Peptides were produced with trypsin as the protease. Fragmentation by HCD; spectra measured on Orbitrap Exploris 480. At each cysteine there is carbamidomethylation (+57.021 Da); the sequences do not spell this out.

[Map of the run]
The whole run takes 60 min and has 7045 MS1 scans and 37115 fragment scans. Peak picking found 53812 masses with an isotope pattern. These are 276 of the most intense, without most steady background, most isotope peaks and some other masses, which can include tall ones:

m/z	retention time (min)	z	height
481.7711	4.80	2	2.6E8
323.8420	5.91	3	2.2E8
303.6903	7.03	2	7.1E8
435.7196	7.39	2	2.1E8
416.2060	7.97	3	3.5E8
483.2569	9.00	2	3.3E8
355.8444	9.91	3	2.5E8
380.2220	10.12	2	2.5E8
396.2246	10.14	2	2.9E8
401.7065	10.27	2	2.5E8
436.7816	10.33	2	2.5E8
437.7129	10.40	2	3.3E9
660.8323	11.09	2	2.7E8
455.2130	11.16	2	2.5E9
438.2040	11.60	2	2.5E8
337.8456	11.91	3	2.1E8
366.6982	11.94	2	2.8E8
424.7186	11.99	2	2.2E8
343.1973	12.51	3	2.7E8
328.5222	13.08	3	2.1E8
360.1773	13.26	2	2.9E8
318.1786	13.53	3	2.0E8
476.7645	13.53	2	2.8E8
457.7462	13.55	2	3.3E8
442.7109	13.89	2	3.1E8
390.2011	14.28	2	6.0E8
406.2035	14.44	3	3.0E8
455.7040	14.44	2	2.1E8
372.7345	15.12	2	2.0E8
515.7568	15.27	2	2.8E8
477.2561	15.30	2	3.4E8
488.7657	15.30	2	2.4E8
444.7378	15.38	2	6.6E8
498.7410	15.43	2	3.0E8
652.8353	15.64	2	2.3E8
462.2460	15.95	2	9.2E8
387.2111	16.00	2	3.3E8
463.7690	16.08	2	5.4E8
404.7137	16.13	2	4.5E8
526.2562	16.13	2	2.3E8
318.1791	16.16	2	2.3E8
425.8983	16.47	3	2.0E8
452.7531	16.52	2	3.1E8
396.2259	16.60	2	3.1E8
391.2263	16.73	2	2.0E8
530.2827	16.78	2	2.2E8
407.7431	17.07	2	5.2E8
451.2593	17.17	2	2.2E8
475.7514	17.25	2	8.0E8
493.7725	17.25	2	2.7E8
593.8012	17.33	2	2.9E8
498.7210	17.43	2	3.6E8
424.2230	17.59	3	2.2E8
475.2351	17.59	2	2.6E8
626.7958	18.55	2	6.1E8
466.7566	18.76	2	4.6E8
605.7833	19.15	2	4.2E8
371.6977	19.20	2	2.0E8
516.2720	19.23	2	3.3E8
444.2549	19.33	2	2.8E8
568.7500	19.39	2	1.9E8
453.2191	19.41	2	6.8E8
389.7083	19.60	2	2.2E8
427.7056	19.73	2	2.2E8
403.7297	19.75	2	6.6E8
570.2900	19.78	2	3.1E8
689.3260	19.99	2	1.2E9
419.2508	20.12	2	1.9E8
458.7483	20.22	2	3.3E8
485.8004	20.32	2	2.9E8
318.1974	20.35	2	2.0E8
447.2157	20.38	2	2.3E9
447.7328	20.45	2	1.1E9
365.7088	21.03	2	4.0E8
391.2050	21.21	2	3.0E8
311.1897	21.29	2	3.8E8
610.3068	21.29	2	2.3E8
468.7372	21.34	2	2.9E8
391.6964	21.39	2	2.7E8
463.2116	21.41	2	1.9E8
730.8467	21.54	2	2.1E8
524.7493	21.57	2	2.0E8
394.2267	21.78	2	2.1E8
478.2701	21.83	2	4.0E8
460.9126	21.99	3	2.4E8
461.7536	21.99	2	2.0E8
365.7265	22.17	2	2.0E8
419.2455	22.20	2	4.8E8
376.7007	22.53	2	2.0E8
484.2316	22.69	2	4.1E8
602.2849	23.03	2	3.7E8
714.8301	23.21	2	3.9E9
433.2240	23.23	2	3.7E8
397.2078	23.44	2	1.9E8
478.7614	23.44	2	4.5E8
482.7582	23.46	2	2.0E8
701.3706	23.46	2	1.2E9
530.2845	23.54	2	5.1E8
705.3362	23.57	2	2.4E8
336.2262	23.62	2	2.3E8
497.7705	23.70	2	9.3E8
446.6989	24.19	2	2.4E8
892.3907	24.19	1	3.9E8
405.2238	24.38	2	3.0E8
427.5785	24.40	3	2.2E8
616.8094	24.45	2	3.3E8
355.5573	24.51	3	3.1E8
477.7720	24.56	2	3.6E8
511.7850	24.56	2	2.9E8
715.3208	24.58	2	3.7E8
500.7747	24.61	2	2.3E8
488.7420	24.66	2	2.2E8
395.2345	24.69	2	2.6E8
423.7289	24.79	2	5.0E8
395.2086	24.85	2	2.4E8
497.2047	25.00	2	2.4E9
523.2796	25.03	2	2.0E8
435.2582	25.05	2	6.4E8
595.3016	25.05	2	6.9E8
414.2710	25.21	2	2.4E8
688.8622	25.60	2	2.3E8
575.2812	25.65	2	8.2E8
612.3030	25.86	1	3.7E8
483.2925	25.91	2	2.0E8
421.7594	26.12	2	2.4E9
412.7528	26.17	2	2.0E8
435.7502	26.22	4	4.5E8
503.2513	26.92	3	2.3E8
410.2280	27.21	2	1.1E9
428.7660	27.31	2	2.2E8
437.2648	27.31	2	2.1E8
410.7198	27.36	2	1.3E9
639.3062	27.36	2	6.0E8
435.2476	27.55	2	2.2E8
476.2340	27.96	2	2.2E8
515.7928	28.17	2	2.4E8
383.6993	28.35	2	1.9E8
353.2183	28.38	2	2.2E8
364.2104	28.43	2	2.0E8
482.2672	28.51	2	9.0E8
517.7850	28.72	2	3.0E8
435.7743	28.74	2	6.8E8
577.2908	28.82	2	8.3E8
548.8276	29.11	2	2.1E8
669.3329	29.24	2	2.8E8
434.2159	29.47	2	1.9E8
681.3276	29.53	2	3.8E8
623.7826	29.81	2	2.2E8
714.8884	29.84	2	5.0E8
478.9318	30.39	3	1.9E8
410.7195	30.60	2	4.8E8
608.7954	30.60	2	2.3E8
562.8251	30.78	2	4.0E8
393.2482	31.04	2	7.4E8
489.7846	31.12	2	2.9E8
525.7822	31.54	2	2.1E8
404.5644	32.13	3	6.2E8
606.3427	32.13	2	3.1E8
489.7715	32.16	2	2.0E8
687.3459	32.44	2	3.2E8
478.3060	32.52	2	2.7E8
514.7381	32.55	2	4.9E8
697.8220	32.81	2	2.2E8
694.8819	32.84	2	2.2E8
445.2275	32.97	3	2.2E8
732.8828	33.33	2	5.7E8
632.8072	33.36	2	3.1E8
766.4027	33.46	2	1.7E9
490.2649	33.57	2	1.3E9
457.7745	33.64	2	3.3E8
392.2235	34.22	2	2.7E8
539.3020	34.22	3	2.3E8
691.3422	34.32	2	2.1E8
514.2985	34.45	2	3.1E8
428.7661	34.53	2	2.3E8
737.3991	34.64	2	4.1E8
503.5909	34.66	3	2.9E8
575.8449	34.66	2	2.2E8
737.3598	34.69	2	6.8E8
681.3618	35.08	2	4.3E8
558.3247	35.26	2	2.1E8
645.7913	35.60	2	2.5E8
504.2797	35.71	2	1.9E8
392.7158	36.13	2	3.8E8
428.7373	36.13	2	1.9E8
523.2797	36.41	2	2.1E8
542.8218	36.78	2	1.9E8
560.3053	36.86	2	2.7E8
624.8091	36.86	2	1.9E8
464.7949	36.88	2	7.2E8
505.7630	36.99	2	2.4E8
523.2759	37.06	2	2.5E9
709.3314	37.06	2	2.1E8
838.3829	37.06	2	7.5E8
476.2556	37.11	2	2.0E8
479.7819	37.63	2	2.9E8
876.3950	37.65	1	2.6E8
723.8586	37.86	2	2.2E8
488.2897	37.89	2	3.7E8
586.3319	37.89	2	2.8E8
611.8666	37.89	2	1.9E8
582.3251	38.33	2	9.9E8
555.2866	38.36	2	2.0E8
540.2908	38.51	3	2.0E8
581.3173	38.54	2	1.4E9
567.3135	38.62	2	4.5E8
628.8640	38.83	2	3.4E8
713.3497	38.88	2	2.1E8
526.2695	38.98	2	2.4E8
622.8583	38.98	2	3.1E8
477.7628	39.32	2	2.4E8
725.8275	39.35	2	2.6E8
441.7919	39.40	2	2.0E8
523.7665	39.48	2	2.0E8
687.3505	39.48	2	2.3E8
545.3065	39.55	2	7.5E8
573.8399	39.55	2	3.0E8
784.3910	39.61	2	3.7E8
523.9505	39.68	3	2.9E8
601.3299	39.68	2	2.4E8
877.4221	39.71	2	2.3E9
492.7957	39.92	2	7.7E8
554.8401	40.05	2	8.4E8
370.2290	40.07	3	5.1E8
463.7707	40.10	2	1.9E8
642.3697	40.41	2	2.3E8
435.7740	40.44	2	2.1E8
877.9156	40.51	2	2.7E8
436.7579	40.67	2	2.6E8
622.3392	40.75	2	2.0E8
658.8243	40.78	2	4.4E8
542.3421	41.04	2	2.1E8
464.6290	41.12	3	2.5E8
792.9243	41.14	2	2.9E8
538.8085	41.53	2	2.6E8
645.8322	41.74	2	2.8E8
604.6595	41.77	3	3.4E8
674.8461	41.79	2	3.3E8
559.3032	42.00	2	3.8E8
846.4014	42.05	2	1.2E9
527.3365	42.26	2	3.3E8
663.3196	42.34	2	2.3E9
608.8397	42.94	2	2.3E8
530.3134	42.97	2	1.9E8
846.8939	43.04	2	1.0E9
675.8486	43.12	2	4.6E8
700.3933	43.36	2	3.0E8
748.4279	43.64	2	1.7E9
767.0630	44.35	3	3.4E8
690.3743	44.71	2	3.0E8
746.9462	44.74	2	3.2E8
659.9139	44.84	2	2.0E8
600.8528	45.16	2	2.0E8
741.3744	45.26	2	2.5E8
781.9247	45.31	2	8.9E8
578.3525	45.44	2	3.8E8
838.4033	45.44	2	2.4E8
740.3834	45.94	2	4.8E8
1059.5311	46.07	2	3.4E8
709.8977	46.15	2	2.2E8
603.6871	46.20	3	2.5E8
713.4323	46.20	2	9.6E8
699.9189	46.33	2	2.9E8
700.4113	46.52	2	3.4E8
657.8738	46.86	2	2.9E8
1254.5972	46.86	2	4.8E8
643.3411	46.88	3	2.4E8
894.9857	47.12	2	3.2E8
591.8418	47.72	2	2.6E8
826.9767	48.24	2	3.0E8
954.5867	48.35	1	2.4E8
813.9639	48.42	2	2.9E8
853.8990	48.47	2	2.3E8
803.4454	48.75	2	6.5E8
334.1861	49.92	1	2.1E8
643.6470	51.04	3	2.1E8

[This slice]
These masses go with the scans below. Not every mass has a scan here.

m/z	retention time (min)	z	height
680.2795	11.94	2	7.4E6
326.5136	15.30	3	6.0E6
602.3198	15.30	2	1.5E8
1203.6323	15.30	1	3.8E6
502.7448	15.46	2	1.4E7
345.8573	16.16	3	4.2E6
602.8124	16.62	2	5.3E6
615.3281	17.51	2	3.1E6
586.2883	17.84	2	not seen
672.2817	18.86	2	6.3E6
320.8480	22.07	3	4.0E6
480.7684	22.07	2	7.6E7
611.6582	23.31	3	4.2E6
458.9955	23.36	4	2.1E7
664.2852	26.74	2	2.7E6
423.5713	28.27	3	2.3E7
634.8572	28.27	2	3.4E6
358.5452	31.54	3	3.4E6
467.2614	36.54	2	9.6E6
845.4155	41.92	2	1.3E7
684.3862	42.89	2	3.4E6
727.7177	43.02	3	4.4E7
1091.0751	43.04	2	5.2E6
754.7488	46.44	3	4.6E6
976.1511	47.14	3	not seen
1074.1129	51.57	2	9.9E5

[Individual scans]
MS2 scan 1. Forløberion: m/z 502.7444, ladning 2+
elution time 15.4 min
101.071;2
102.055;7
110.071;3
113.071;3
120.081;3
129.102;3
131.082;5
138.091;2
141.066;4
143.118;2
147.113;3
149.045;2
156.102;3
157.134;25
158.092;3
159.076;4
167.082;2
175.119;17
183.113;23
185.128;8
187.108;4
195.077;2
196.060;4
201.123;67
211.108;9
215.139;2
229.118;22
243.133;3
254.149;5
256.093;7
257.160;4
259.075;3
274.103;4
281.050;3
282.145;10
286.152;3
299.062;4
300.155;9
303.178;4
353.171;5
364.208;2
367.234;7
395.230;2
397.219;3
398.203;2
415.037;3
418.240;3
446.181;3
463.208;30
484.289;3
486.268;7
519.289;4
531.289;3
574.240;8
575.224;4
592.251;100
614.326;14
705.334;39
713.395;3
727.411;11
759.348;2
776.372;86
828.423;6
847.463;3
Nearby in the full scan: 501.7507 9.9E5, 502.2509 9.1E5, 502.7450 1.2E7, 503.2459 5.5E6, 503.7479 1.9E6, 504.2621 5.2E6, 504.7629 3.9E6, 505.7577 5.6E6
Peak identities:
175.119 y1
303.178 y2
463.208 y3
592.251 y4
705.334 y5
353.171 y5²⁺
776.372 y6
229.118 b2
300.155 b3
158.092 y1-NH3
286.152 y2-NH3
446.181 y3-NH3
574.240 y4-H2O
575.224 y4-NH3
759.348 y6-NH3
211.108 b2-H2O
282.145 b3-H2O
395.230 b4-H2O
102.055 a1
201.123 a2
157.134 internal AI-CO
185.128 internal AI
215.139 internal IE-CO
243.133 internal IE
101.071 imm(Q)
Likeliest peptide: EVAIECQR
Estimated confidence: 0.99
Lower-ranked matches: n/a

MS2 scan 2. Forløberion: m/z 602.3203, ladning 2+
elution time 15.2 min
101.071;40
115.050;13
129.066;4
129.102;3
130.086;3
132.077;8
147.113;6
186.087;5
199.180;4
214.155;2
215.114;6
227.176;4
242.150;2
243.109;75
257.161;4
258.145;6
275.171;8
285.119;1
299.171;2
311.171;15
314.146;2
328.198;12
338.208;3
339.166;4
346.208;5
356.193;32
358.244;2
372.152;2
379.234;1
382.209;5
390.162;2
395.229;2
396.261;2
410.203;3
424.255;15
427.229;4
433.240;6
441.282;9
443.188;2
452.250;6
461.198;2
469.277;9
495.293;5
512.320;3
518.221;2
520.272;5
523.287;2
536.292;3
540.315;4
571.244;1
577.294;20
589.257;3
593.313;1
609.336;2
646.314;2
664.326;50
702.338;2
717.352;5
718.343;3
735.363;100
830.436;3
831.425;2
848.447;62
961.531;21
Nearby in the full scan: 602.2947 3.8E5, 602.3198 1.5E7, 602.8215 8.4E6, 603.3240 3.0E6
Peak identities:
147.113 y1
275.171 y2
346.208 y3
433.240 y4
520.272 y5
577.294 y6
664.326 y7
735.363 y8
848.447 y9
961.531 y10
115.050 b2
243.109 b3
356.193 b4
469.277 b5
540.315 b6
129.102 y1-H2O
130.086 y1-NH3
257.161 y2-H2O
258.145 y2-NH3
328.198 y3-H2O
646.314 y7-H2O
717.352 y8-H2O
718.343 y8-NH3
830.436 y9-H2O
831.425 y9-NH3
536.292 y11-H2O²⁺
339.166 b4-NH3
452.250 b5-NH3
523.287 b6-NH3
609.336 b7-H2O
215.114 a3
441.282 a5
512.320 a6
593.313 p-H2O²⁺
186.087 internal GQ
199.180 internal LL-CO
214.155 internal QL-CO
227.176 internal LL
242.150 internal QL
299.171 internal GQL
101.071 imm(Q)
Likeliest peptide: GGQLLASGSSAQK
Estimated confidence: 0.99
Lower-ranked matches: n/a

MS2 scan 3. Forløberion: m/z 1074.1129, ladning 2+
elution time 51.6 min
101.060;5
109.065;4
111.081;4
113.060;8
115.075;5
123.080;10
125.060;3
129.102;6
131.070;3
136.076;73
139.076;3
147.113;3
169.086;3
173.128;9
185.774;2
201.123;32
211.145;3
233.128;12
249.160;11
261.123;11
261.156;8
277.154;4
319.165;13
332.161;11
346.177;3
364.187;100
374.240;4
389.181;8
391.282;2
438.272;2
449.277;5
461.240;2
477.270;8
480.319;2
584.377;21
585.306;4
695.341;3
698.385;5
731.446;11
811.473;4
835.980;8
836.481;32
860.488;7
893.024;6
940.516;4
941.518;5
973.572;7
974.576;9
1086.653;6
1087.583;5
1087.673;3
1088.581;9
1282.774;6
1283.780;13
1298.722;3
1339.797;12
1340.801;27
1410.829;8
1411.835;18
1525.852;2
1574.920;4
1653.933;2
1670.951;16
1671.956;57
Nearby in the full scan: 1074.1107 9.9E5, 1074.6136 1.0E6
Peak identities:
147.113 y1
261.156 y2
374.240 y3
584.377 y5
731.446 y6
860.488 y7
973.572 y8
1086.653 y9
1282.774 y11
1339.797 y12
1410.829 y13
1670.951 y15
835.980 y15²⁺
201.123 b2
364.187 b3
477.270 b4
129.102 y1-H2O
1653.933 y15-NH3
346.177 b3-H2O
173.128 a2
449.277 a4
211.145 internal IP
233.128 internal PY-CO
249.160 internal LY-CO
261.123 internal PY
277.154 internal LY
332.161 internal PYA
389.181 internal PYAG
438.272 internal PLLN
585.306 internal PYAGPV
136.076 imm(Y)
Likeliest peptide: SLYIPYAGPVLLEFPLLNK
Estimated confidence: 0.99
Lower-ranked matches: n/a

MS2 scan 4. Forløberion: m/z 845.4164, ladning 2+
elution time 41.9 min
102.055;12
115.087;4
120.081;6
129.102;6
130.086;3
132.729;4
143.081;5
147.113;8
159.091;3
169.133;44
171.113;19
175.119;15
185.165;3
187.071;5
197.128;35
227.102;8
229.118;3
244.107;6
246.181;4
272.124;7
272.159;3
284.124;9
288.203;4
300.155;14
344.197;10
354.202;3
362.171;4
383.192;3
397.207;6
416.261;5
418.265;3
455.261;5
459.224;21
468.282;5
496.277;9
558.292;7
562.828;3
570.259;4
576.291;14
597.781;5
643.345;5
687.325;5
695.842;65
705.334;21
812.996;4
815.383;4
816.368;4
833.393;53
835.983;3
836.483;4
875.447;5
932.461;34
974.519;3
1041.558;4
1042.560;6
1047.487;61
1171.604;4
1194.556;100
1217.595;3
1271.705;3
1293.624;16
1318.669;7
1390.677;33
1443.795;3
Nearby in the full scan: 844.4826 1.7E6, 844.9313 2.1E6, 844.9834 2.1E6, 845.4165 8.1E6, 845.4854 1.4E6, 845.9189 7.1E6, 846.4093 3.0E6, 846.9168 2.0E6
Peak identities:
175.119 y1
288.203 y2
416.261 y3
576.291 y4
705.334 y5
833.393 y6
932.461 y7
1047.487 y8
1194.556 y9
597.781 y9²⁺
1293.624 y10
1390.677 y11
695.842 y11²⁺
171.113 b2
300.155 b3
397.207 b4
496.277 b5
643.345 b6
687.325 y5-H2O
815.383 y6-H2O
816.368 y6-NH3
272.159 a3
468.282 a5
169.133 internal PV-CO
187.071 internal GE
197.128 internal PV
227.102 internal EP
284.124 internal GEP
344.197 internal PVF
362.171 internal VFD
383.192 internal GEPV
459.224 internal PVFD
558.292 internal PVFDV
102.055 imm(E)
120.081 imm(F)
Likeliest peptide: LGEPVFDVQECQIR
Estimated confidence: 0.99
Lower-ranked matches: n/a

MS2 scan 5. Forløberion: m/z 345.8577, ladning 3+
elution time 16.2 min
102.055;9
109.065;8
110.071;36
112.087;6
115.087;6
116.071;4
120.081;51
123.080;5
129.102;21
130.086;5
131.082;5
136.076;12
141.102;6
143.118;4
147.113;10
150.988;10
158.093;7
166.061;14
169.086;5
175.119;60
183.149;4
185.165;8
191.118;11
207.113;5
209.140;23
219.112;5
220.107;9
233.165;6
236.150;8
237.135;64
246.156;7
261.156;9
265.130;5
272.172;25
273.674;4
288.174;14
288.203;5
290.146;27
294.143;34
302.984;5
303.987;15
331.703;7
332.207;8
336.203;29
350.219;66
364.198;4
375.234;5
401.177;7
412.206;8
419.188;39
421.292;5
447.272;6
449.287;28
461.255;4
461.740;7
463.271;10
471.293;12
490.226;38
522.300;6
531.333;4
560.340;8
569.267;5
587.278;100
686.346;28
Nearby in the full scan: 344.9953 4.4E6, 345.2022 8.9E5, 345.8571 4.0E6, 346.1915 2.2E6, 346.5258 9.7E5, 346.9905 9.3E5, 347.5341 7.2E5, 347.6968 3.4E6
Peak identities:
175.119 y1
290.146 y2
419.188 y3
490.226 y4
587.278 y5
294.143 y5²⁺
686.346 y6
412.206 y7²⁺
461.740 y8²⁺
350.219 b3
449.287 b4
273.674 b5²⁺
158.093 y1-NH3
401.177 y3-H2O
569.267 y5-H2O
332.207 b3-H2O
185.165 a2
421.292 a4
209.140 internal VH-CO
237.135 internal VH
336.203 internal VHV
102.055 imm(E)
110.071 imm(H)
112.087 imm(R-NH3)
Likeliest peptide: IVHVPAEDR
Estimated confidence: 0.99
Lower-ranked matches: n/a

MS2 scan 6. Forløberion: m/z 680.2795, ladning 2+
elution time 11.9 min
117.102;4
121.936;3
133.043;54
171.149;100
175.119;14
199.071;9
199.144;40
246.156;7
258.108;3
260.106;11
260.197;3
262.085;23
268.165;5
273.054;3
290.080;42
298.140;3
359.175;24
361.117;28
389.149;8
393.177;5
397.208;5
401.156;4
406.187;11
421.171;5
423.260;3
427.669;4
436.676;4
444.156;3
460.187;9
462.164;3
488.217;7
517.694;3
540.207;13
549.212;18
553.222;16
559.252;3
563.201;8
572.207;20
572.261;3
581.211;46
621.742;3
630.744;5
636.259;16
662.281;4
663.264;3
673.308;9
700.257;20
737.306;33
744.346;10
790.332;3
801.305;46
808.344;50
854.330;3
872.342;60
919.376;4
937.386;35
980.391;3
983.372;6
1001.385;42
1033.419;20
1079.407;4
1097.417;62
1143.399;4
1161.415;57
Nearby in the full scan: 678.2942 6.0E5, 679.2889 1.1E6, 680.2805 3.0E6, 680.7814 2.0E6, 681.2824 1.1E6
Peak identities:
175.119 y1
246.156 y2
406.187 y3
553.222 y4
700.257 y5
801.305 y6
401.156 y6²⁺
872.342 y7
436.676 y7²⁺
1001.385 y8
1161.415 y9
581.211 y9²⁺
630.744 y10²⁺
199.144 b2
359.175 b3
488.217 b4
559.252 b5
636.259 y5-CH4SO
737.306 y6-CH4SO
808.344 y7-CH4SO
854.330 y7-H2O
427.669 y7-H2O²⁺
937.386 y8-CH4SO
983.372 y8-H2O
1097.417 y9-CH4SO
1143.399 y9-H2O
549.212 y9-CH4SO²⁺
572.207 y9-H2O²⁺
621.742 y10-H2O²⁺
171.149 a2
260.106 internal VC
262.085 internal CE-CO
290.080 internal CE
361.117 internal CEA
389.149 internal VCE
460.187 internal VCEA
462.164 internal CEAT
133.043 imm(C(cam))
Likeliest peptide: VVCEATM(+15.99)M(+15.99)CAR
Estimated confidence: 0.99
Lower-ranked matches: n/a

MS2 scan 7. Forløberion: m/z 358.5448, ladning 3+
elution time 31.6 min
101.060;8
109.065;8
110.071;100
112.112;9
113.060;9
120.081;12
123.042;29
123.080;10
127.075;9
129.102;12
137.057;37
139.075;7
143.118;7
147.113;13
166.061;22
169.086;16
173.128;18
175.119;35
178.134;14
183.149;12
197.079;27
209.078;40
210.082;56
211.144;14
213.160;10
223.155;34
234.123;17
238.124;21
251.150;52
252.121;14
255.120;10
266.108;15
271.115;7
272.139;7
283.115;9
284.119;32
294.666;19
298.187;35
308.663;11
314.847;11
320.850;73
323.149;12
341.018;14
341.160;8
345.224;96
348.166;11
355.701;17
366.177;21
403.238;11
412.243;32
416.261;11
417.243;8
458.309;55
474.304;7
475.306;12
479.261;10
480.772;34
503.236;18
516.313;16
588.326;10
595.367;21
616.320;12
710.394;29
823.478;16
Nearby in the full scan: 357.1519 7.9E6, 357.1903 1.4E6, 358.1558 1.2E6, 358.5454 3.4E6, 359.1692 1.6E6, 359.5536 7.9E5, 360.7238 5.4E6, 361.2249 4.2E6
Peak identities:
175.119 y1
345.224 y3
458.309 y4
595.367 y5
298.187 y5²⁺
710.394 y6
355.701 y6²⁺
823.478 y7
412.243 y7²⁺
480.772 y8²⁺
320.850 y8³⁺
251.150 b2
479.261 b4
616.320 b5
308.663 b5²⁺
403.238 y7-H2O²⁺
223.155 a2
588.326 a5
366.177 internal HLD
503.236 internal HLDH
110.071 imm(H)
Likeliest peptide: LHLDHLGLR
Estimated confidence: 0.99
Lower-ranked matches: n/a

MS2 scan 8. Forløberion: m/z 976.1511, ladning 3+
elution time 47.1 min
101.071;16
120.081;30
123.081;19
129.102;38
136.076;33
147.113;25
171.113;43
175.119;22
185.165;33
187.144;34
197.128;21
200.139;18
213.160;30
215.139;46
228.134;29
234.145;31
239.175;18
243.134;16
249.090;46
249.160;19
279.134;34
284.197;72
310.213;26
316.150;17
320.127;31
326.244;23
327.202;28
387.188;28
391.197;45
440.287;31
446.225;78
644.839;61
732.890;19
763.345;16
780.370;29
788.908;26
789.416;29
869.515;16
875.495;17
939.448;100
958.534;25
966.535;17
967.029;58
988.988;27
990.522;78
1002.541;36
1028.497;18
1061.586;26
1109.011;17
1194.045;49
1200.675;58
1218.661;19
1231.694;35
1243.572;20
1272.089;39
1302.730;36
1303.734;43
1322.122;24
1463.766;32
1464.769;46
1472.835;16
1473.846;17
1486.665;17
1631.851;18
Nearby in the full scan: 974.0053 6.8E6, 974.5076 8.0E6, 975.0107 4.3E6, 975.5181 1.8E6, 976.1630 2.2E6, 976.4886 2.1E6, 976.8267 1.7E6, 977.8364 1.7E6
Peak identities:
147.113 y1
234.145 y2
446.225 y4
1486.665 y13
1028.497 y19²⁺
1194.045 y22²⁺
1243.572 y23²⁺
1272.089 y24²⁺
171.113 b2
284.197 b3
440.287 b5
129.102 y1-H2O
101.071 imm(Q)
136.076 imm(Y)
Likeliest peptide: VAIVGVGNCAASLVQGVEYYKDADPDSK picked at isotope +1
Estimated confidence: 0.90
Lower-ranked matches: n/a

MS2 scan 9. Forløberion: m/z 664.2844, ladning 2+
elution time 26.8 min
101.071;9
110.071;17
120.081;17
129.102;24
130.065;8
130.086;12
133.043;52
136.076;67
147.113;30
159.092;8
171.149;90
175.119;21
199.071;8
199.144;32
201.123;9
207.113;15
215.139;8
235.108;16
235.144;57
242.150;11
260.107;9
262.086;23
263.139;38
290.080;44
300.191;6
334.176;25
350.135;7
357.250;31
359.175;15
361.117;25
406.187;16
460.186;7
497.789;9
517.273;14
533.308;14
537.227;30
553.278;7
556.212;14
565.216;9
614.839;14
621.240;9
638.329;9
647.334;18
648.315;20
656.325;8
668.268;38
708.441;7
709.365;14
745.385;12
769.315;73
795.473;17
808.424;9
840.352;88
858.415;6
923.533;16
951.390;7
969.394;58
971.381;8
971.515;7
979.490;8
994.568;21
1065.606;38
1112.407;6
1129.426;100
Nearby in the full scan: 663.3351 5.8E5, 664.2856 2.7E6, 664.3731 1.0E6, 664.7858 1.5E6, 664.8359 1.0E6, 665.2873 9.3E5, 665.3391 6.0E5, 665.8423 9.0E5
Relative to scan 6, the neutral mass is about 31.99 Da lighter. Shared peaks include scan 6's b2, b3, y1 and y3. Moved by the same mass: that scan's y5 to 668.268, y6 to 769.315, y7 to 840.352, y8 to 969.394, y9 to 1129.426.
Peak identities:
175.119 y1
406.187 y3
537.227 y4
668.268 y5
769.315 y6
840.352 y7
969.394 y8
1129.426 y9
565.216 y9²⁺
199.144 b2
359.175 b3
951.390 y8-H2O
1112.407 y9-NH3
556.212 y9-H2O²⁺
171.149 a2
260.107 internal VC
262.086 internal CE-CO
290.080 internal CE
361.117 internal CEA
460.186 internal VCEA
133.043 imm(C(cam))
Likeliest peptide: VVCEATMMCAR
Estimated confidence: 0.99
Lower-ranked matches: n/a

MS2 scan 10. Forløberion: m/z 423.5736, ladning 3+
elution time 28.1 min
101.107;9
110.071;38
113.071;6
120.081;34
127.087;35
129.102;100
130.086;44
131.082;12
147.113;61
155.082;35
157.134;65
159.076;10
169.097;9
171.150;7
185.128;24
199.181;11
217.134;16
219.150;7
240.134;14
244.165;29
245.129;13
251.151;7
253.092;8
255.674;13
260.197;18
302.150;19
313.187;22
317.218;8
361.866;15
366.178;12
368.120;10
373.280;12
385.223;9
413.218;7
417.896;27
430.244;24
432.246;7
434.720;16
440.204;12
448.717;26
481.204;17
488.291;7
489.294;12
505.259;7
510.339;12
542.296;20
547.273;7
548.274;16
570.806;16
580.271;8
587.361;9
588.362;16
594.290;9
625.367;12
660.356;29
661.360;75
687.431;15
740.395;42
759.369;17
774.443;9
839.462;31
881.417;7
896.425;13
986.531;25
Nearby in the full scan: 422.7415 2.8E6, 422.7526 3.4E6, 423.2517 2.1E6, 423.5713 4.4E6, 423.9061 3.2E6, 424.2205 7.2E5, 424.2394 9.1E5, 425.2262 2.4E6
Peak identities:
147.113 y1
260.197 y2
373.280 y3
510.339 y4
255.674 y4²⁺
625.367 y5
313.187 y5²⁺
740.395 y6
839.462 y7
986.531 y8
542.296 y9²⁺
361.866 y9³⁺
570.806 y10²⁺
430.244 b4
759.369 b7
896.425 b8
448.717 b8²⁺
505.259 b9²⁺
129.102 y1-H2O
130.086 y1-NH3
169.097 b2-NH3
413.218 b4-NH3
440.204 b8-NH3²⁺
101.107 a1
417.896 p-NH3³⁺
127.087 internal GP-CO
155.082 internal GP
217.134 internal PF-CO
245.129 internal PF
251.151 internal HL
253.092 internal DH
302.150 internal GPF
366.178 internal DHL
368.120 internal DDH
481.204 internal DDHL
110.071 imm(H)
120.081 imm(F)
Likeliest peptide: KGPFVDDHLIK
Estimated confidence: 0.90
Lower-ranked matches: n/a

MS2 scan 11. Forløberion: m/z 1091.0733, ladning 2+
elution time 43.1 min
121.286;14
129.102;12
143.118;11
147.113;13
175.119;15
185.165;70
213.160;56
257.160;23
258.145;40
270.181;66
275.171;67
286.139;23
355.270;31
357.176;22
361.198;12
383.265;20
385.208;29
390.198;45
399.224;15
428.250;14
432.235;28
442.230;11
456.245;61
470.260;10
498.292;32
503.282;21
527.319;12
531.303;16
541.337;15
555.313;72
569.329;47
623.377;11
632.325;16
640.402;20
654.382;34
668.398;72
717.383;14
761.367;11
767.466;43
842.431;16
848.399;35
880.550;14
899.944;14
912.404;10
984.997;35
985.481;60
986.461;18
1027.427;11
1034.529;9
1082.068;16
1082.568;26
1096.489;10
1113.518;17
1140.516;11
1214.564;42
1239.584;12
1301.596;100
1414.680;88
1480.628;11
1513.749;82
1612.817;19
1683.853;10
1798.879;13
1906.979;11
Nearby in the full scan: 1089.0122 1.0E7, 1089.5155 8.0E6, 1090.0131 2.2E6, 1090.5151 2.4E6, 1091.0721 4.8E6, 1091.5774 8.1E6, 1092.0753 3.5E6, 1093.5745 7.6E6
Peak identities:
147.113 y1
275.171 y2
390.198 y3
503.282 y4
632.325 y5
761.367 y6
848.399 y7
1113.518 y9
1214.564 y10
1301.596 y11
1414.680 y12
1513.749 y13
1612.817 y14
1683.853 y15
842.431 y15²⁺
1798.879 y16
899.944 y16²⁺
984.997 y18²⁺
1034.529 y19²⁺
213.160 b2
270.181 b3
383.265 b4
498.292 b5
569.329 b6
668.398 b7
767.466 b8
880.550 b9
1906.979 b18
129.102 y1-H2O
257.160 y2-H2O
258.145 y2-NH3
1096.489 y9-NH3
185.165 a2
355.270 a4
541.337 a6
640.402 a7
1082.068 p-H2O²⁺
1082.568 p-NH3²⁺
286.139 internal GID
357.176 internal IDQ
385.208 internal VGID
399.224 internal IDAV
Likeliest peptide: IVGIDAVVLSTQHSEEIDQK
Estimated confidence: 0.99
Lower-ranked matches: n/a

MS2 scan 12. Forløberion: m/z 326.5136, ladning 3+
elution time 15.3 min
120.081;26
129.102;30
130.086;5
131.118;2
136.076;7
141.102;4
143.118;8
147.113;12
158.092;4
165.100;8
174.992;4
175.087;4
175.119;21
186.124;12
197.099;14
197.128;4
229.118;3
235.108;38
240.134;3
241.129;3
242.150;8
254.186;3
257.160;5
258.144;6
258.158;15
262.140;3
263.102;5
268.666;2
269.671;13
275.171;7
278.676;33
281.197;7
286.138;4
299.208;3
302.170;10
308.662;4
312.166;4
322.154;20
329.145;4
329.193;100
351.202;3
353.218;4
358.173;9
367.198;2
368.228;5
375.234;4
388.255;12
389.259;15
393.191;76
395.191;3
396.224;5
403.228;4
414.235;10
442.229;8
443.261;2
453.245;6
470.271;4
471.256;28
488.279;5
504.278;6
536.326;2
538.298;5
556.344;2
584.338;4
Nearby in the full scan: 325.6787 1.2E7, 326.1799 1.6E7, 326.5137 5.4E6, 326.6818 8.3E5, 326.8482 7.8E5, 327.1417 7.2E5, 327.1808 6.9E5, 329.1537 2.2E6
Peak identities:
175.119 y1
322.154 y2
393.191 y3
197.099 y3²⁺
186.124 b2
299.208 b3
414.235 b4
471.256 b5
584.338 b6
158.092 y1-NH3
258.158 y2-CH4SO
329.193 y3-CH4SO
165.100 y3-CH4SO²⁺
281.197 b3-H2O
141.102 b3-H2O²⁺
396.224 b4-H2O
453.245 b5-H2O
443.261 a5
556.344 a6
242.150 internal GIA
286.138 internal LDG
Likeliest peptide: GKLDGIAM(+15.99)R picked at isotope +1
Estimated confidence: 0.99
Lower-ranked matches: n/a

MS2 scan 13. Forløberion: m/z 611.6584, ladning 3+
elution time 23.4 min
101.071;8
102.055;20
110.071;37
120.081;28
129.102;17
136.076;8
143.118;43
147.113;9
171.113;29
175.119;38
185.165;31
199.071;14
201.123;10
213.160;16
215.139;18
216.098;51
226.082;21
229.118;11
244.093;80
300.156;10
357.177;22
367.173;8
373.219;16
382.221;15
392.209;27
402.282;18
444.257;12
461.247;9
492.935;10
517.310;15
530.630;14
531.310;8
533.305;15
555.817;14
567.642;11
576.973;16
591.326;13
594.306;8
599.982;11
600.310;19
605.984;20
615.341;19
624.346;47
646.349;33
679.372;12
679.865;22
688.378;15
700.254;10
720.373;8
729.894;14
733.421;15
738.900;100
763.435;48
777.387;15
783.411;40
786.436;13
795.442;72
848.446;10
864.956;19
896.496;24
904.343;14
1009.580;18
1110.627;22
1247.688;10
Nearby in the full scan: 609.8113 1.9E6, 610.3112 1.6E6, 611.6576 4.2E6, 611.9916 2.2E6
Peak identities:
175.119 y1
402.282 y3
517.310 y4
646.349 y5
783.411 y6
392.209 y6²⁺
896.496 y7
1009.580 y8
1110.627 y9
555.817 y9²⁺
1247.688 y10
624.346 y10²⁺
688.378 y11²⁺
738.900 y12²⁺
492.935 y12³⁺
795.442 y13²⁺
530.630 y13³⁺
244.093 b2
357.177 b3
594.306 b10²⁺
615.341 y10-H2O²⁺
679.372 y11-H2O²⁺
679.865 y11-NH3²⁺
729.894 y12-H2O²⁺
786.436 y13-H2O²⁺
226.082 b2-H2O
216.098 a2
605.984 p-NH3³⁺
215.139 internal IT
367.173 internal TQH
101.071 imm(Q)
102.055 imm(E)
110.071 imm(H)
Likeliest peptide: NEITQHTLLHEDVKR
Estimated confidence: 0.99
Lower-ranked matches: n/a

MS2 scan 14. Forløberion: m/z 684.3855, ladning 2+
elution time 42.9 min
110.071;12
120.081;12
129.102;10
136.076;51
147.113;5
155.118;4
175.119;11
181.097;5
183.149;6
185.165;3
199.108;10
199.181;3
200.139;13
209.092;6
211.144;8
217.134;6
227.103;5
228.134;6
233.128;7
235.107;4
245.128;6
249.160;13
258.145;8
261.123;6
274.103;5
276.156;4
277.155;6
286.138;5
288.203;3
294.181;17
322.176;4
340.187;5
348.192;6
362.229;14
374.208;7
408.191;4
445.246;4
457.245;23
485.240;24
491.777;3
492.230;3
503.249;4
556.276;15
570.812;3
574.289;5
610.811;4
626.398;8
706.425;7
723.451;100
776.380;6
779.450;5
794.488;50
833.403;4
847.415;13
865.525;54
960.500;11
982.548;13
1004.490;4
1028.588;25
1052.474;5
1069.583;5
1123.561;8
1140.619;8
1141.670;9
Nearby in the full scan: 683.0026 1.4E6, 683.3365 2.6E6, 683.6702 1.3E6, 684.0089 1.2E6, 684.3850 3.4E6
Peak identities:
175.119 y1
626.398 y5
723.451 y6
362.229 y6²⁺
794.488 y7
865.525 y8
1028.588 y9
1141.670 y10
227.103 b2
340.187 b3
503.249 b4
574.289 b5
706.425 y6-NH3
209.092 b2-H2O
322.176 b3-H2O
485.240 b4-H2O
556.276 b5-H2O
199.108 a2
183.149 internal PL-CO
211.144 internal PL
235.107 internal YA
249.160 internal LY-CO
277.155 internal LY
348.192 internal LYA
374.208 internal PLY
445.246 internal PLYA
136.076 imm(Y)
Likeliest peptide: EPLYAAPPLLQR
Estimated confidence: 0.99
Lower-ranked matches: n/a

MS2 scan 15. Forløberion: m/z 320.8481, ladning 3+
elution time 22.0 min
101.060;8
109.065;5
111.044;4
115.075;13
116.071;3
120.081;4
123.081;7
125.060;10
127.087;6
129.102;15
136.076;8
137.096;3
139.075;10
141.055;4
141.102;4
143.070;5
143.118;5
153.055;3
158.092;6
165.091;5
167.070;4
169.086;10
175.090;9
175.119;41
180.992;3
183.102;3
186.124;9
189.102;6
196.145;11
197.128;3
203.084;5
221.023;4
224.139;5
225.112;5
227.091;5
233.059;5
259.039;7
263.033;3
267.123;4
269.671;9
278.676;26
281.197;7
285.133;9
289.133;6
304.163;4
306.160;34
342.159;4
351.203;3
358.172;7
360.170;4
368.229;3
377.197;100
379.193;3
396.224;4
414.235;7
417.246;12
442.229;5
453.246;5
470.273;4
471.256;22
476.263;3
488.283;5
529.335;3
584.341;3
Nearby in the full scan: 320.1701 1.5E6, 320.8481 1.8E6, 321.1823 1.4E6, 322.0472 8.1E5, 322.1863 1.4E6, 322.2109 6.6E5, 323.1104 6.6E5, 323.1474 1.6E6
Peak identities:
175.119 y1
306.160 y2
377.197 y3
189.102 y3²⁺
186.124 b2
414.235 b4
471.256 b5
584.341 b6
158.092 y1-NH3
289.133 y2-NH3
360.170 y3-NH3
281.197 b3-H2O
141.102 b3-H2O²⁺
396.224 b4-H2O
453.246 b5-H2O
175.090 internal AM-CO
203.084 internal AM
Likeliest peptide: GKLDGIAMR
Estimated confidence: 0.99
Lower-ranked matches: n/a

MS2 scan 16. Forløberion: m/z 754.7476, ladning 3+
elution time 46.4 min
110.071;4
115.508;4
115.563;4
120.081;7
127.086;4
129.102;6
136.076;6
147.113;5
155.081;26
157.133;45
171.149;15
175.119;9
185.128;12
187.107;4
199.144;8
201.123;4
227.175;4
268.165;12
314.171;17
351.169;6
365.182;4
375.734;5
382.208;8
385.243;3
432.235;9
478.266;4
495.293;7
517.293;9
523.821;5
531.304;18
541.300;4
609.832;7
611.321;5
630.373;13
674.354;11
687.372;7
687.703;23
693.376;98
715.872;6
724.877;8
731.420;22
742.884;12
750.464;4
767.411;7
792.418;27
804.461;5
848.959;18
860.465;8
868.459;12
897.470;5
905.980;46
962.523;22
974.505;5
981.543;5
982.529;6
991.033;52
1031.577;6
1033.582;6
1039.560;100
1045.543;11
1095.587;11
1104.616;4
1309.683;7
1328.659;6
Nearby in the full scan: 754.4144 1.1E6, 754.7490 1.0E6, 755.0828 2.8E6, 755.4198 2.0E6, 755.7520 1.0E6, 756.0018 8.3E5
Peak identities:
175.119 y1
432.235 y3
531.304 y4
630.373 y5
731.420 y6
860.465 y7
974.505 y8
1045.543 y9
1328.659 y12
742.884 y13²⁺
792.418 y14²⁺
848.959 y15²⁺
905.980 y16²⁺
962.523 y17²⁺
991.033 y18²⁺
1039.560 y19²⁺
185.128 b2
897.470 y16-NH3²⁺
982.529 y18-NH3²⁺
693.376 b14-NH3²⁺
157.133 a2
127.086 internal PG-CO
155.081 internal PG
171.149 internal VV-CO
199.144 internal VV
201.123 internal TV
268.165 internal IPG
382.208 internal PGLN
495.293 internal PGLNL
Likeliest peptide: AIPGLNLVRPADANETVVAWR
Estimated confidence: 0.99
Lower-ranked matches: n/a

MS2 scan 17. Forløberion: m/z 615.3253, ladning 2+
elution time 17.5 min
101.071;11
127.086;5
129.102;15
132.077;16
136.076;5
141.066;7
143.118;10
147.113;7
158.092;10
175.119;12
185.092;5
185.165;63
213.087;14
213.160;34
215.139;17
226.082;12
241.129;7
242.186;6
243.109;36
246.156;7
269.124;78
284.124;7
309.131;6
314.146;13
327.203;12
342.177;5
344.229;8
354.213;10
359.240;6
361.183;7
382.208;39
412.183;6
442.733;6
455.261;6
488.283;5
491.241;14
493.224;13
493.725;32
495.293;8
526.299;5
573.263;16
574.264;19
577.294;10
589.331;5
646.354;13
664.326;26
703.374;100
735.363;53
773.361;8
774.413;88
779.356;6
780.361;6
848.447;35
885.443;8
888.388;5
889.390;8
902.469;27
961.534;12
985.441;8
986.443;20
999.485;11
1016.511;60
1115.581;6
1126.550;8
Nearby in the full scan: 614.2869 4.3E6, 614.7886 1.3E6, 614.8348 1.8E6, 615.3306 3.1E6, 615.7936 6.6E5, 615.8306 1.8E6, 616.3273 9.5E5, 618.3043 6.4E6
Relative to scan 2, this peptide measures about 26.01 Da heavier. The peaks in common include scan 2's y1, y6, y7, y8, y9 and y10. Shifted by that mass: that scan's b2 to 141.066, b3 to 269.124, b4 to 382.208, b5 to 495.293.
Peak identities:
147.113 y1
577.294 y6
664.326 y7
735.363 y8
848.447 y9
961.534 y10
141.066 b2
269.124 b3
382.208 b4
495.293 b5
129.102 y1-H2O
241.129 a3
354.213 a4
101.071 imm(Q)
Likeliest peptide: (+26.02)-GGQLLASGSSAQK
Estimated confidence: 0.85
Lower-ranked matches: n/a

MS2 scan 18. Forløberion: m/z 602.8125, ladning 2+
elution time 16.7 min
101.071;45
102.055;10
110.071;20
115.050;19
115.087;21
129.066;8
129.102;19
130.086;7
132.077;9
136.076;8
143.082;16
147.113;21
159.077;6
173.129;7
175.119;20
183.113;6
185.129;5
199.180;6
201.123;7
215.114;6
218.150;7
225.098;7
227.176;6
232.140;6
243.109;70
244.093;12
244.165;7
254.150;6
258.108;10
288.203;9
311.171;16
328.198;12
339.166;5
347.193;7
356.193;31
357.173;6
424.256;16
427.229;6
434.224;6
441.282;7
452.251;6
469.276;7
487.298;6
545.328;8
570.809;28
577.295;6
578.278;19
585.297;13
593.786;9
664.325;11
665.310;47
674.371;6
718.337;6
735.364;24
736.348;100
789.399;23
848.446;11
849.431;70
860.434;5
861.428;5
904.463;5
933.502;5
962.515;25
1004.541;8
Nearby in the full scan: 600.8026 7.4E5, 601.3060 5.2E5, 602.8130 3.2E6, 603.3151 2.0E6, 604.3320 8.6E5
Against scan 2, the neutral mass is about 0.98 Da heavier. Recurring here: scan 2's b2, b3, b4, b5 and y1. Shifted by that mass: scan 2's y3 to 347.193, y4 to 434.224, y6 to 578.278, y7 to 665.310, y8 to 736.348.
Peak identities:
147.113 y1
347.193 y3
434.224 y4
578.278 y6
665.310 y7
736.348 y8
849.431 y9
962.515 y10
115.050 b2
243.109 b3
356.193 b4
469.276 b5
129.102 y1-H2O
130.086 y1-NH3
718.337 y8-H2O
225.098 b3-H2O
339.166 b4-NH3
452.251 b5-NH3
215.114 a3
328.198 a4
441.282 a5
159.077 internal AS
185.129 internal LA
199.180 internal LL-CO
227.176 internal LL
101.071 imm(Q)
Likeliest peptide: GGQLLASGSSAQ(+0.98)K
Estimated confidence: 0.98
Lower-ranked matches: n/a

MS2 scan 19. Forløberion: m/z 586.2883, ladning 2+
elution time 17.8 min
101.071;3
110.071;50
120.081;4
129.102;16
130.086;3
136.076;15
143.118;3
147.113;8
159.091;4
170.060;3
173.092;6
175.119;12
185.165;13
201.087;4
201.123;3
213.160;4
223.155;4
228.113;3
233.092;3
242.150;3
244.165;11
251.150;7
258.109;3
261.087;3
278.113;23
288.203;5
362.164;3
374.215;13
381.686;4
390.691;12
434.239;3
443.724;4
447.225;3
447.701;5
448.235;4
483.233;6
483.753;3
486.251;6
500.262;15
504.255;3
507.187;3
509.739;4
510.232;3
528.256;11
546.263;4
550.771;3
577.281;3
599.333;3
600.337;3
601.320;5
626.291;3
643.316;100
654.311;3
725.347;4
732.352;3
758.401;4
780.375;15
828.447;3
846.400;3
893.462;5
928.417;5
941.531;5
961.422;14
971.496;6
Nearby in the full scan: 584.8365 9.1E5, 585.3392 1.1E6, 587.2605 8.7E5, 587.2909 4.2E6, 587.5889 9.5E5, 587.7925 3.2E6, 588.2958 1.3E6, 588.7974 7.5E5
Peak identities:
147.113 y1
244.165 y2
971.496 y8
486.251 y8²⁺
550.771 y9²⁺
201.087 b2
258.109 b3
928.417 b8
129.102 y1-H2O
130.086 y1-NH3
173.092 a2
577.281 p-H2O²⁺
110.071 imm(H)
120.081 imm(F)
Likeliest peptide: AEGFEKEHPK
Estimated confidence: 0.55
Lower-ranked matches: n/a

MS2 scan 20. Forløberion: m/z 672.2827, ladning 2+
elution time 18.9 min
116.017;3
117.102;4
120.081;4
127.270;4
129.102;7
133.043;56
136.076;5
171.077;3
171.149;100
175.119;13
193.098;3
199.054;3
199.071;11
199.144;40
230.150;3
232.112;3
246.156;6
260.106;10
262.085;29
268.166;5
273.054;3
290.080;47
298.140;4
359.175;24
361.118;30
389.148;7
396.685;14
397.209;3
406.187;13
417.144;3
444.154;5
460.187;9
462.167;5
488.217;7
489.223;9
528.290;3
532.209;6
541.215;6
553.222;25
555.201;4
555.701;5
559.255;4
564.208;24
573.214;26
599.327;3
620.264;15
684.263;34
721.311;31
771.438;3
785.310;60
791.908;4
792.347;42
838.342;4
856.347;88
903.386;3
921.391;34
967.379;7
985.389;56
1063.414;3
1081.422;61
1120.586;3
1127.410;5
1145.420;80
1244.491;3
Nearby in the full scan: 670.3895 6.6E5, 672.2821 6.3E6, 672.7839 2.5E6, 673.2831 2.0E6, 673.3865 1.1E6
Against scan 6, this peptide measures about 15.99 Da lighter. Shared peaks include scan 6's b2, b3, b4, b5, y1, y2, y3 and y4. Moved by the same mass: that scan's y5 to 684.263, y6 to 785.310, y7 to 856.347, y8 to 985.389, y9 to 1145.420.
Peak identities:
175.119 y1
246.156 y2
406.187 y3
553.222 y4
684.263 y5
785.310 y6
856.347 y7
985.389 y8
1145.420 y9
573.214 y9²⁺
1244.491 y10
199.144 b2
359.175 b3
488.217 b4
559.255 b5
489.223 y4-CH4SO
620.264 y5-CH4SO
721.311 y6-CH4SO
792.347 y7-CH4SO
838.342 y7-H2O
921.391 y8-CH4SO
967.379 y8-H2O
1081.422 y9-CH4SO
1127.410 y9-H2O
541.215 y9-CH4SO²⁺
564.208 y9-H2O²⁺
171.149 a2
232.112 internal VC-CO
260.106 internal VC
262.085 internal CE-CO
290.080 internal CE
361.118 internal CEA
389.148 internal VCE
460.187 internal VCEA
462.167 internal CEAT
133.043 imm(C(cam))
Likeliest peptide: VVCEATMM(+15.99)CAR
Estimated confidence: 0.98
Lower-ranked matches: n/a

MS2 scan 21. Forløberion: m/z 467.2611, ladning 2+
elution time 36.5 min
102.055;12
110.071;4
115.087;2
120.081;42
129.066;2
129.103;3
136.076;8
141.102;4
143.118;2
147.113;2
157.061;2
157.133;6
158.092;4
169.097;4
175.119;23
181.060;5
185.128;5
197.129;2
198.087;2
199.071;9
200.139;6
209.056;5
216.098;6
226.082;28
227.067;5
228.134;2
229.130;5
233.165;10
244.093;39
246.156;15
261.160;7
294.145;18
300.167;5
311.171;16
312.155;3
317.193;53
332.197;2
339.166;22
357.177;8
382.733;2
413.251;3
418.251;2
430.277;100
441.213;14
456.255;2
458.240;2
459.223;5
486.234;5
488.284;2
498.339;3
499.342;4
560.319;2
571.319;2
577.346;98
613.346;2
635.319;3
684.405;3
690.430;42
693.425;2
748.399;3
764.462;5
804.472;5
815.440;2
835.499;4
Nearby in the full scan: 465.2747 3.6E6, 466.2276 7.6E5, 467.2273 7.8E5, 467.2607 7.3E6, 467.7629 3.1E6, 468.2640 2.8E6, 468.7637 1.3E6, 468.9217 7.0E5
Peak identities:
175.119 y1
246.156 y2
317.193 y3
430.277 y4
577.346 y5
690.430 y6
804.472 y7
244.093 b2
357.177 b3
158.092 y1-NH3
229.130 y2-NH3
300.167 y3-NH3
413.251 y4-NH3
560.319 y5-NH3
226.082 b2-H2O
227.067 b2-NH3
339.166 b3-H2O
486.234 b4-H2O
102.055 a1
216.098 a2
157.133 internal LA-CO
185.128 internal LA
200.139 internal NL-CO
228.134 internal NL
233.165 internal LF-CO
261.160 internal LF
332.197 internal FLA
488.284 internal NLFL
120.081 imm(F)
Likeliest peptide: ENLFLAAR
Estimated confidence: 0.99
Lower-ranked matches: n/a

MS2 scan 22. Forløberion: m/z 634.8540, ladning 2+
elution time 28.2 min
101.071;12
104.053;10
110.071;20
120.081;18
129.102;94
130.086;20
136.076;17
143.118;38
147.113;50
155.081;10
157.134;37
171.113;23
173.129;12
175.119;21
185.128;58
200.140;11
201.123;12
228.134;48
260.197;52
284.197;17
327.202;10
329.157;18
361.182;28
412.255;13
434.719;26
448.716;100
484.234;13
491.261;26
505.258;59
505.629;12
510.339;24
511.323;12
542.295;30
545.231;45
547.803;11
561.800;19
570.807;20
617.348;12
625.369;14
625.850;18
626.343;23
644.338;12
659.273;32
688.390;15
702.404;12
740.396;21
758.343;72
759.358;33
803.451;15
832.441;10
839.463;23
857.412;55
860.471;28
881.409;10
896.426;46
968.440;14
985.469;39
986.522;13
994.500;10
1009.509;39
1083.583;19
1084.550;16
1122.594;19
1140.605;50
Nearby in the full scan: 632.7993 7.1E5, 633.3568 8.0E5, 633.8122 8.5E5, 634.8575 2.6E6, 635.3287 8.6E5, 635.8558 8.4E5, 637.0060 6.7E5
The same neutral mass as scan 10, in a different charge state and at about the same time. The peaks in common include scan 10's y2, y4, y5, y6, y7, y8, y9²⁺ and y10²⁺.
Peak identities:
147.113 y1
260.197 y2
510.339 y4
625.369 y5
740.396 y6
839.463 y7
986.522 y8
1083.583 y9
542.295 y9²⁺
1140.605 y10
570.807 y10²⁺
644.338 b6
896.426 b8
448.716 b8²⁺
1009.509 b9
505.258 b9²⁺
1122.594 b10
561.800 b10²⁺
129.102 y1-H2O
130.086 y1-NH3
625.850 p-H2O²⁺
626.343 p-NH3²⁺
155.081 internal GP
110.071 imm(H)
120.081 imm(F)
Likeliest peptide: KGPFVDDHLIK
Estimated confidence: 0.99
Lower-ranked matches: n/a

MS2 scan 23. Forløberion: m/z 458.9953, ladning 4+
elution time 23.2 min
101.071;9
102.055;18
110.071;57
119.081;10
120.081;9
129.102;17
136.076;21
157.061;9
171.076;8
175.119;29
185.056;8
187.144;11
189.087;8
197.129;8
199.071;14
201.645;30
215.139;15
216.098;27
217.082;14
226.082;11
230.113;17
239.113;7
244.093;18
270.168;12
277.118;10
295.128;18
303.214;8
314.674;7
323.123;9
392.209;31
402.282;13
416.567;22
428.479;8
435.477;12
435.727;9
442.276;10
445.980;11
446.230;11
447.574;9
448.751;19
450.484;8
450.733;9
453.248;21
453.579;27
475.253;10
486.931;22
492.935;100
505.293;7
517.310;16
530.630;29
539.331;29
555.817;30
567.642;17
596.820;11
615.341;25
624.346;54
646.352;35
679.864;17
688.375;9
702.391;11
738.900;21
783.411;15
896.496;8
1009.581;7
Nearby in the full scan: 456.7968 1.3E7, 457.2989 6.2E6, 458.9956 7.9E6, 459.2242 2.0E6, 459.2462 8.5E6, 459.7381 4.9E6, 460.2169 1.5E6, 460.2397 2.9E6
Same neutral mass as scan 13, in a different charge state and at about the same time. Recurring here: that scan's y7, y8, y9²⁺, y10²⁺, y11²⁺, y12²⁺, y12³⁺ and y13³⁺.
Peak identities:
175.119 y1
303.214 y2
402.282 y3
201.645 y3²⁺
517.310 y4
646.352 y5
783.411 y6
392.209 y6²⁺
896.496 y7
448.751 y7²⁺
1009.581 y8
505.293 y8²⁺
555.817 y9²⁺
624.346 y10²⁺
416.567 y10³⁺
688.375 y11²⁺
738.900 y12²⁺
492.935 y12³⁺
530.630 y13³⁺
244.093 b2
314.674 y5-H2O²⁺
615.341 y10-H2O²⁺
679.864 y11-NH3²⁺
226.082 b2-H2O
216.098 a2
187.144 internal IT-CO
197.129 internal IT-H2O
215.139 internal IT
230.113 internal TQ
239.113 internal HT
101.071 imm(Q)
102.055 imm(E)
110.071 imm(H)
Likeliest peptide: NEITQHTLLHEDVKR
Estimated confidence: 0.99
Lower-ranked matches: n/a

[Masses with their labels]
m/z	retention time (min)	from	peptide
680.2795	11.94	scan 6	VVCEATM(+15.99)M(+15.99)CAR
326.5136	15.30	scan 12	GKLDGIAM(+15.99)R picked at isotope +1
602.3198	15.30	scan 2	GGQLLASGSSAQK
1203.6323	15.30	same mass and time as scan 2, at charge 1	GGQLLASGSSAQK
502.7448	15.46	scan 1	EVAIECQR
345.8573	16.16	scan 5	IVHVPAEDR
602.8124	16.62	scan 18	GGQLLASGSSAQ(+0.98)K
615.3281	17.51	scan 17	(+26.02)-GGQLLASGSSAQK
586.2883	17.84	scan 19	AEGFEKEHPK (uncertain)
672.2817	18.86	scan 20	VVCEATMM(+15.99)CAR
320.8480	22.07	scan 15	GKLDGIAMR
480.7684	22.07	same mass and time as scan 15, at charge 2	GKLDGIAMR
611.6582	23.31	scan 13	NEITQHTLLHEDVKR
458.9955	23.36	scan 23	NEITQHTLLHEDVKR
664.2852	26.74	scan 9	VVCEATMMCAR
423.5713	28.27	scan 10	KGPFVDDHLIK
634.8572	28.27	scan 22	KGPFVDDHLIK
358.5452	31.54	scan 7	LHLDHLGLR
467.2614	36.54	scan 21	ENLFLAAR
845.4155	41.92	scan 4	LGEPVFDVQECQIR
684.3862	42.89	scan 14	EPLYAAPPLLQR
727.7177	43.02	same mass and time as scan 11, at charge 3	IVGIDAVVLSTQHSEEIDQK
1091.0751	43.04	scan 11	IVGIDAVVLSTQHSEEIDQK
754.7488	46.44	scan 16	AIPGLNLVRPADANETVVAWR
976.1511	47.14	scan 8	VAIVGVGNCAASLVQGVEYYKDADPDSK picked at isotope +1
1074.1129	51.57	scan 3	SLYIPYAGPVLLEFPLLNK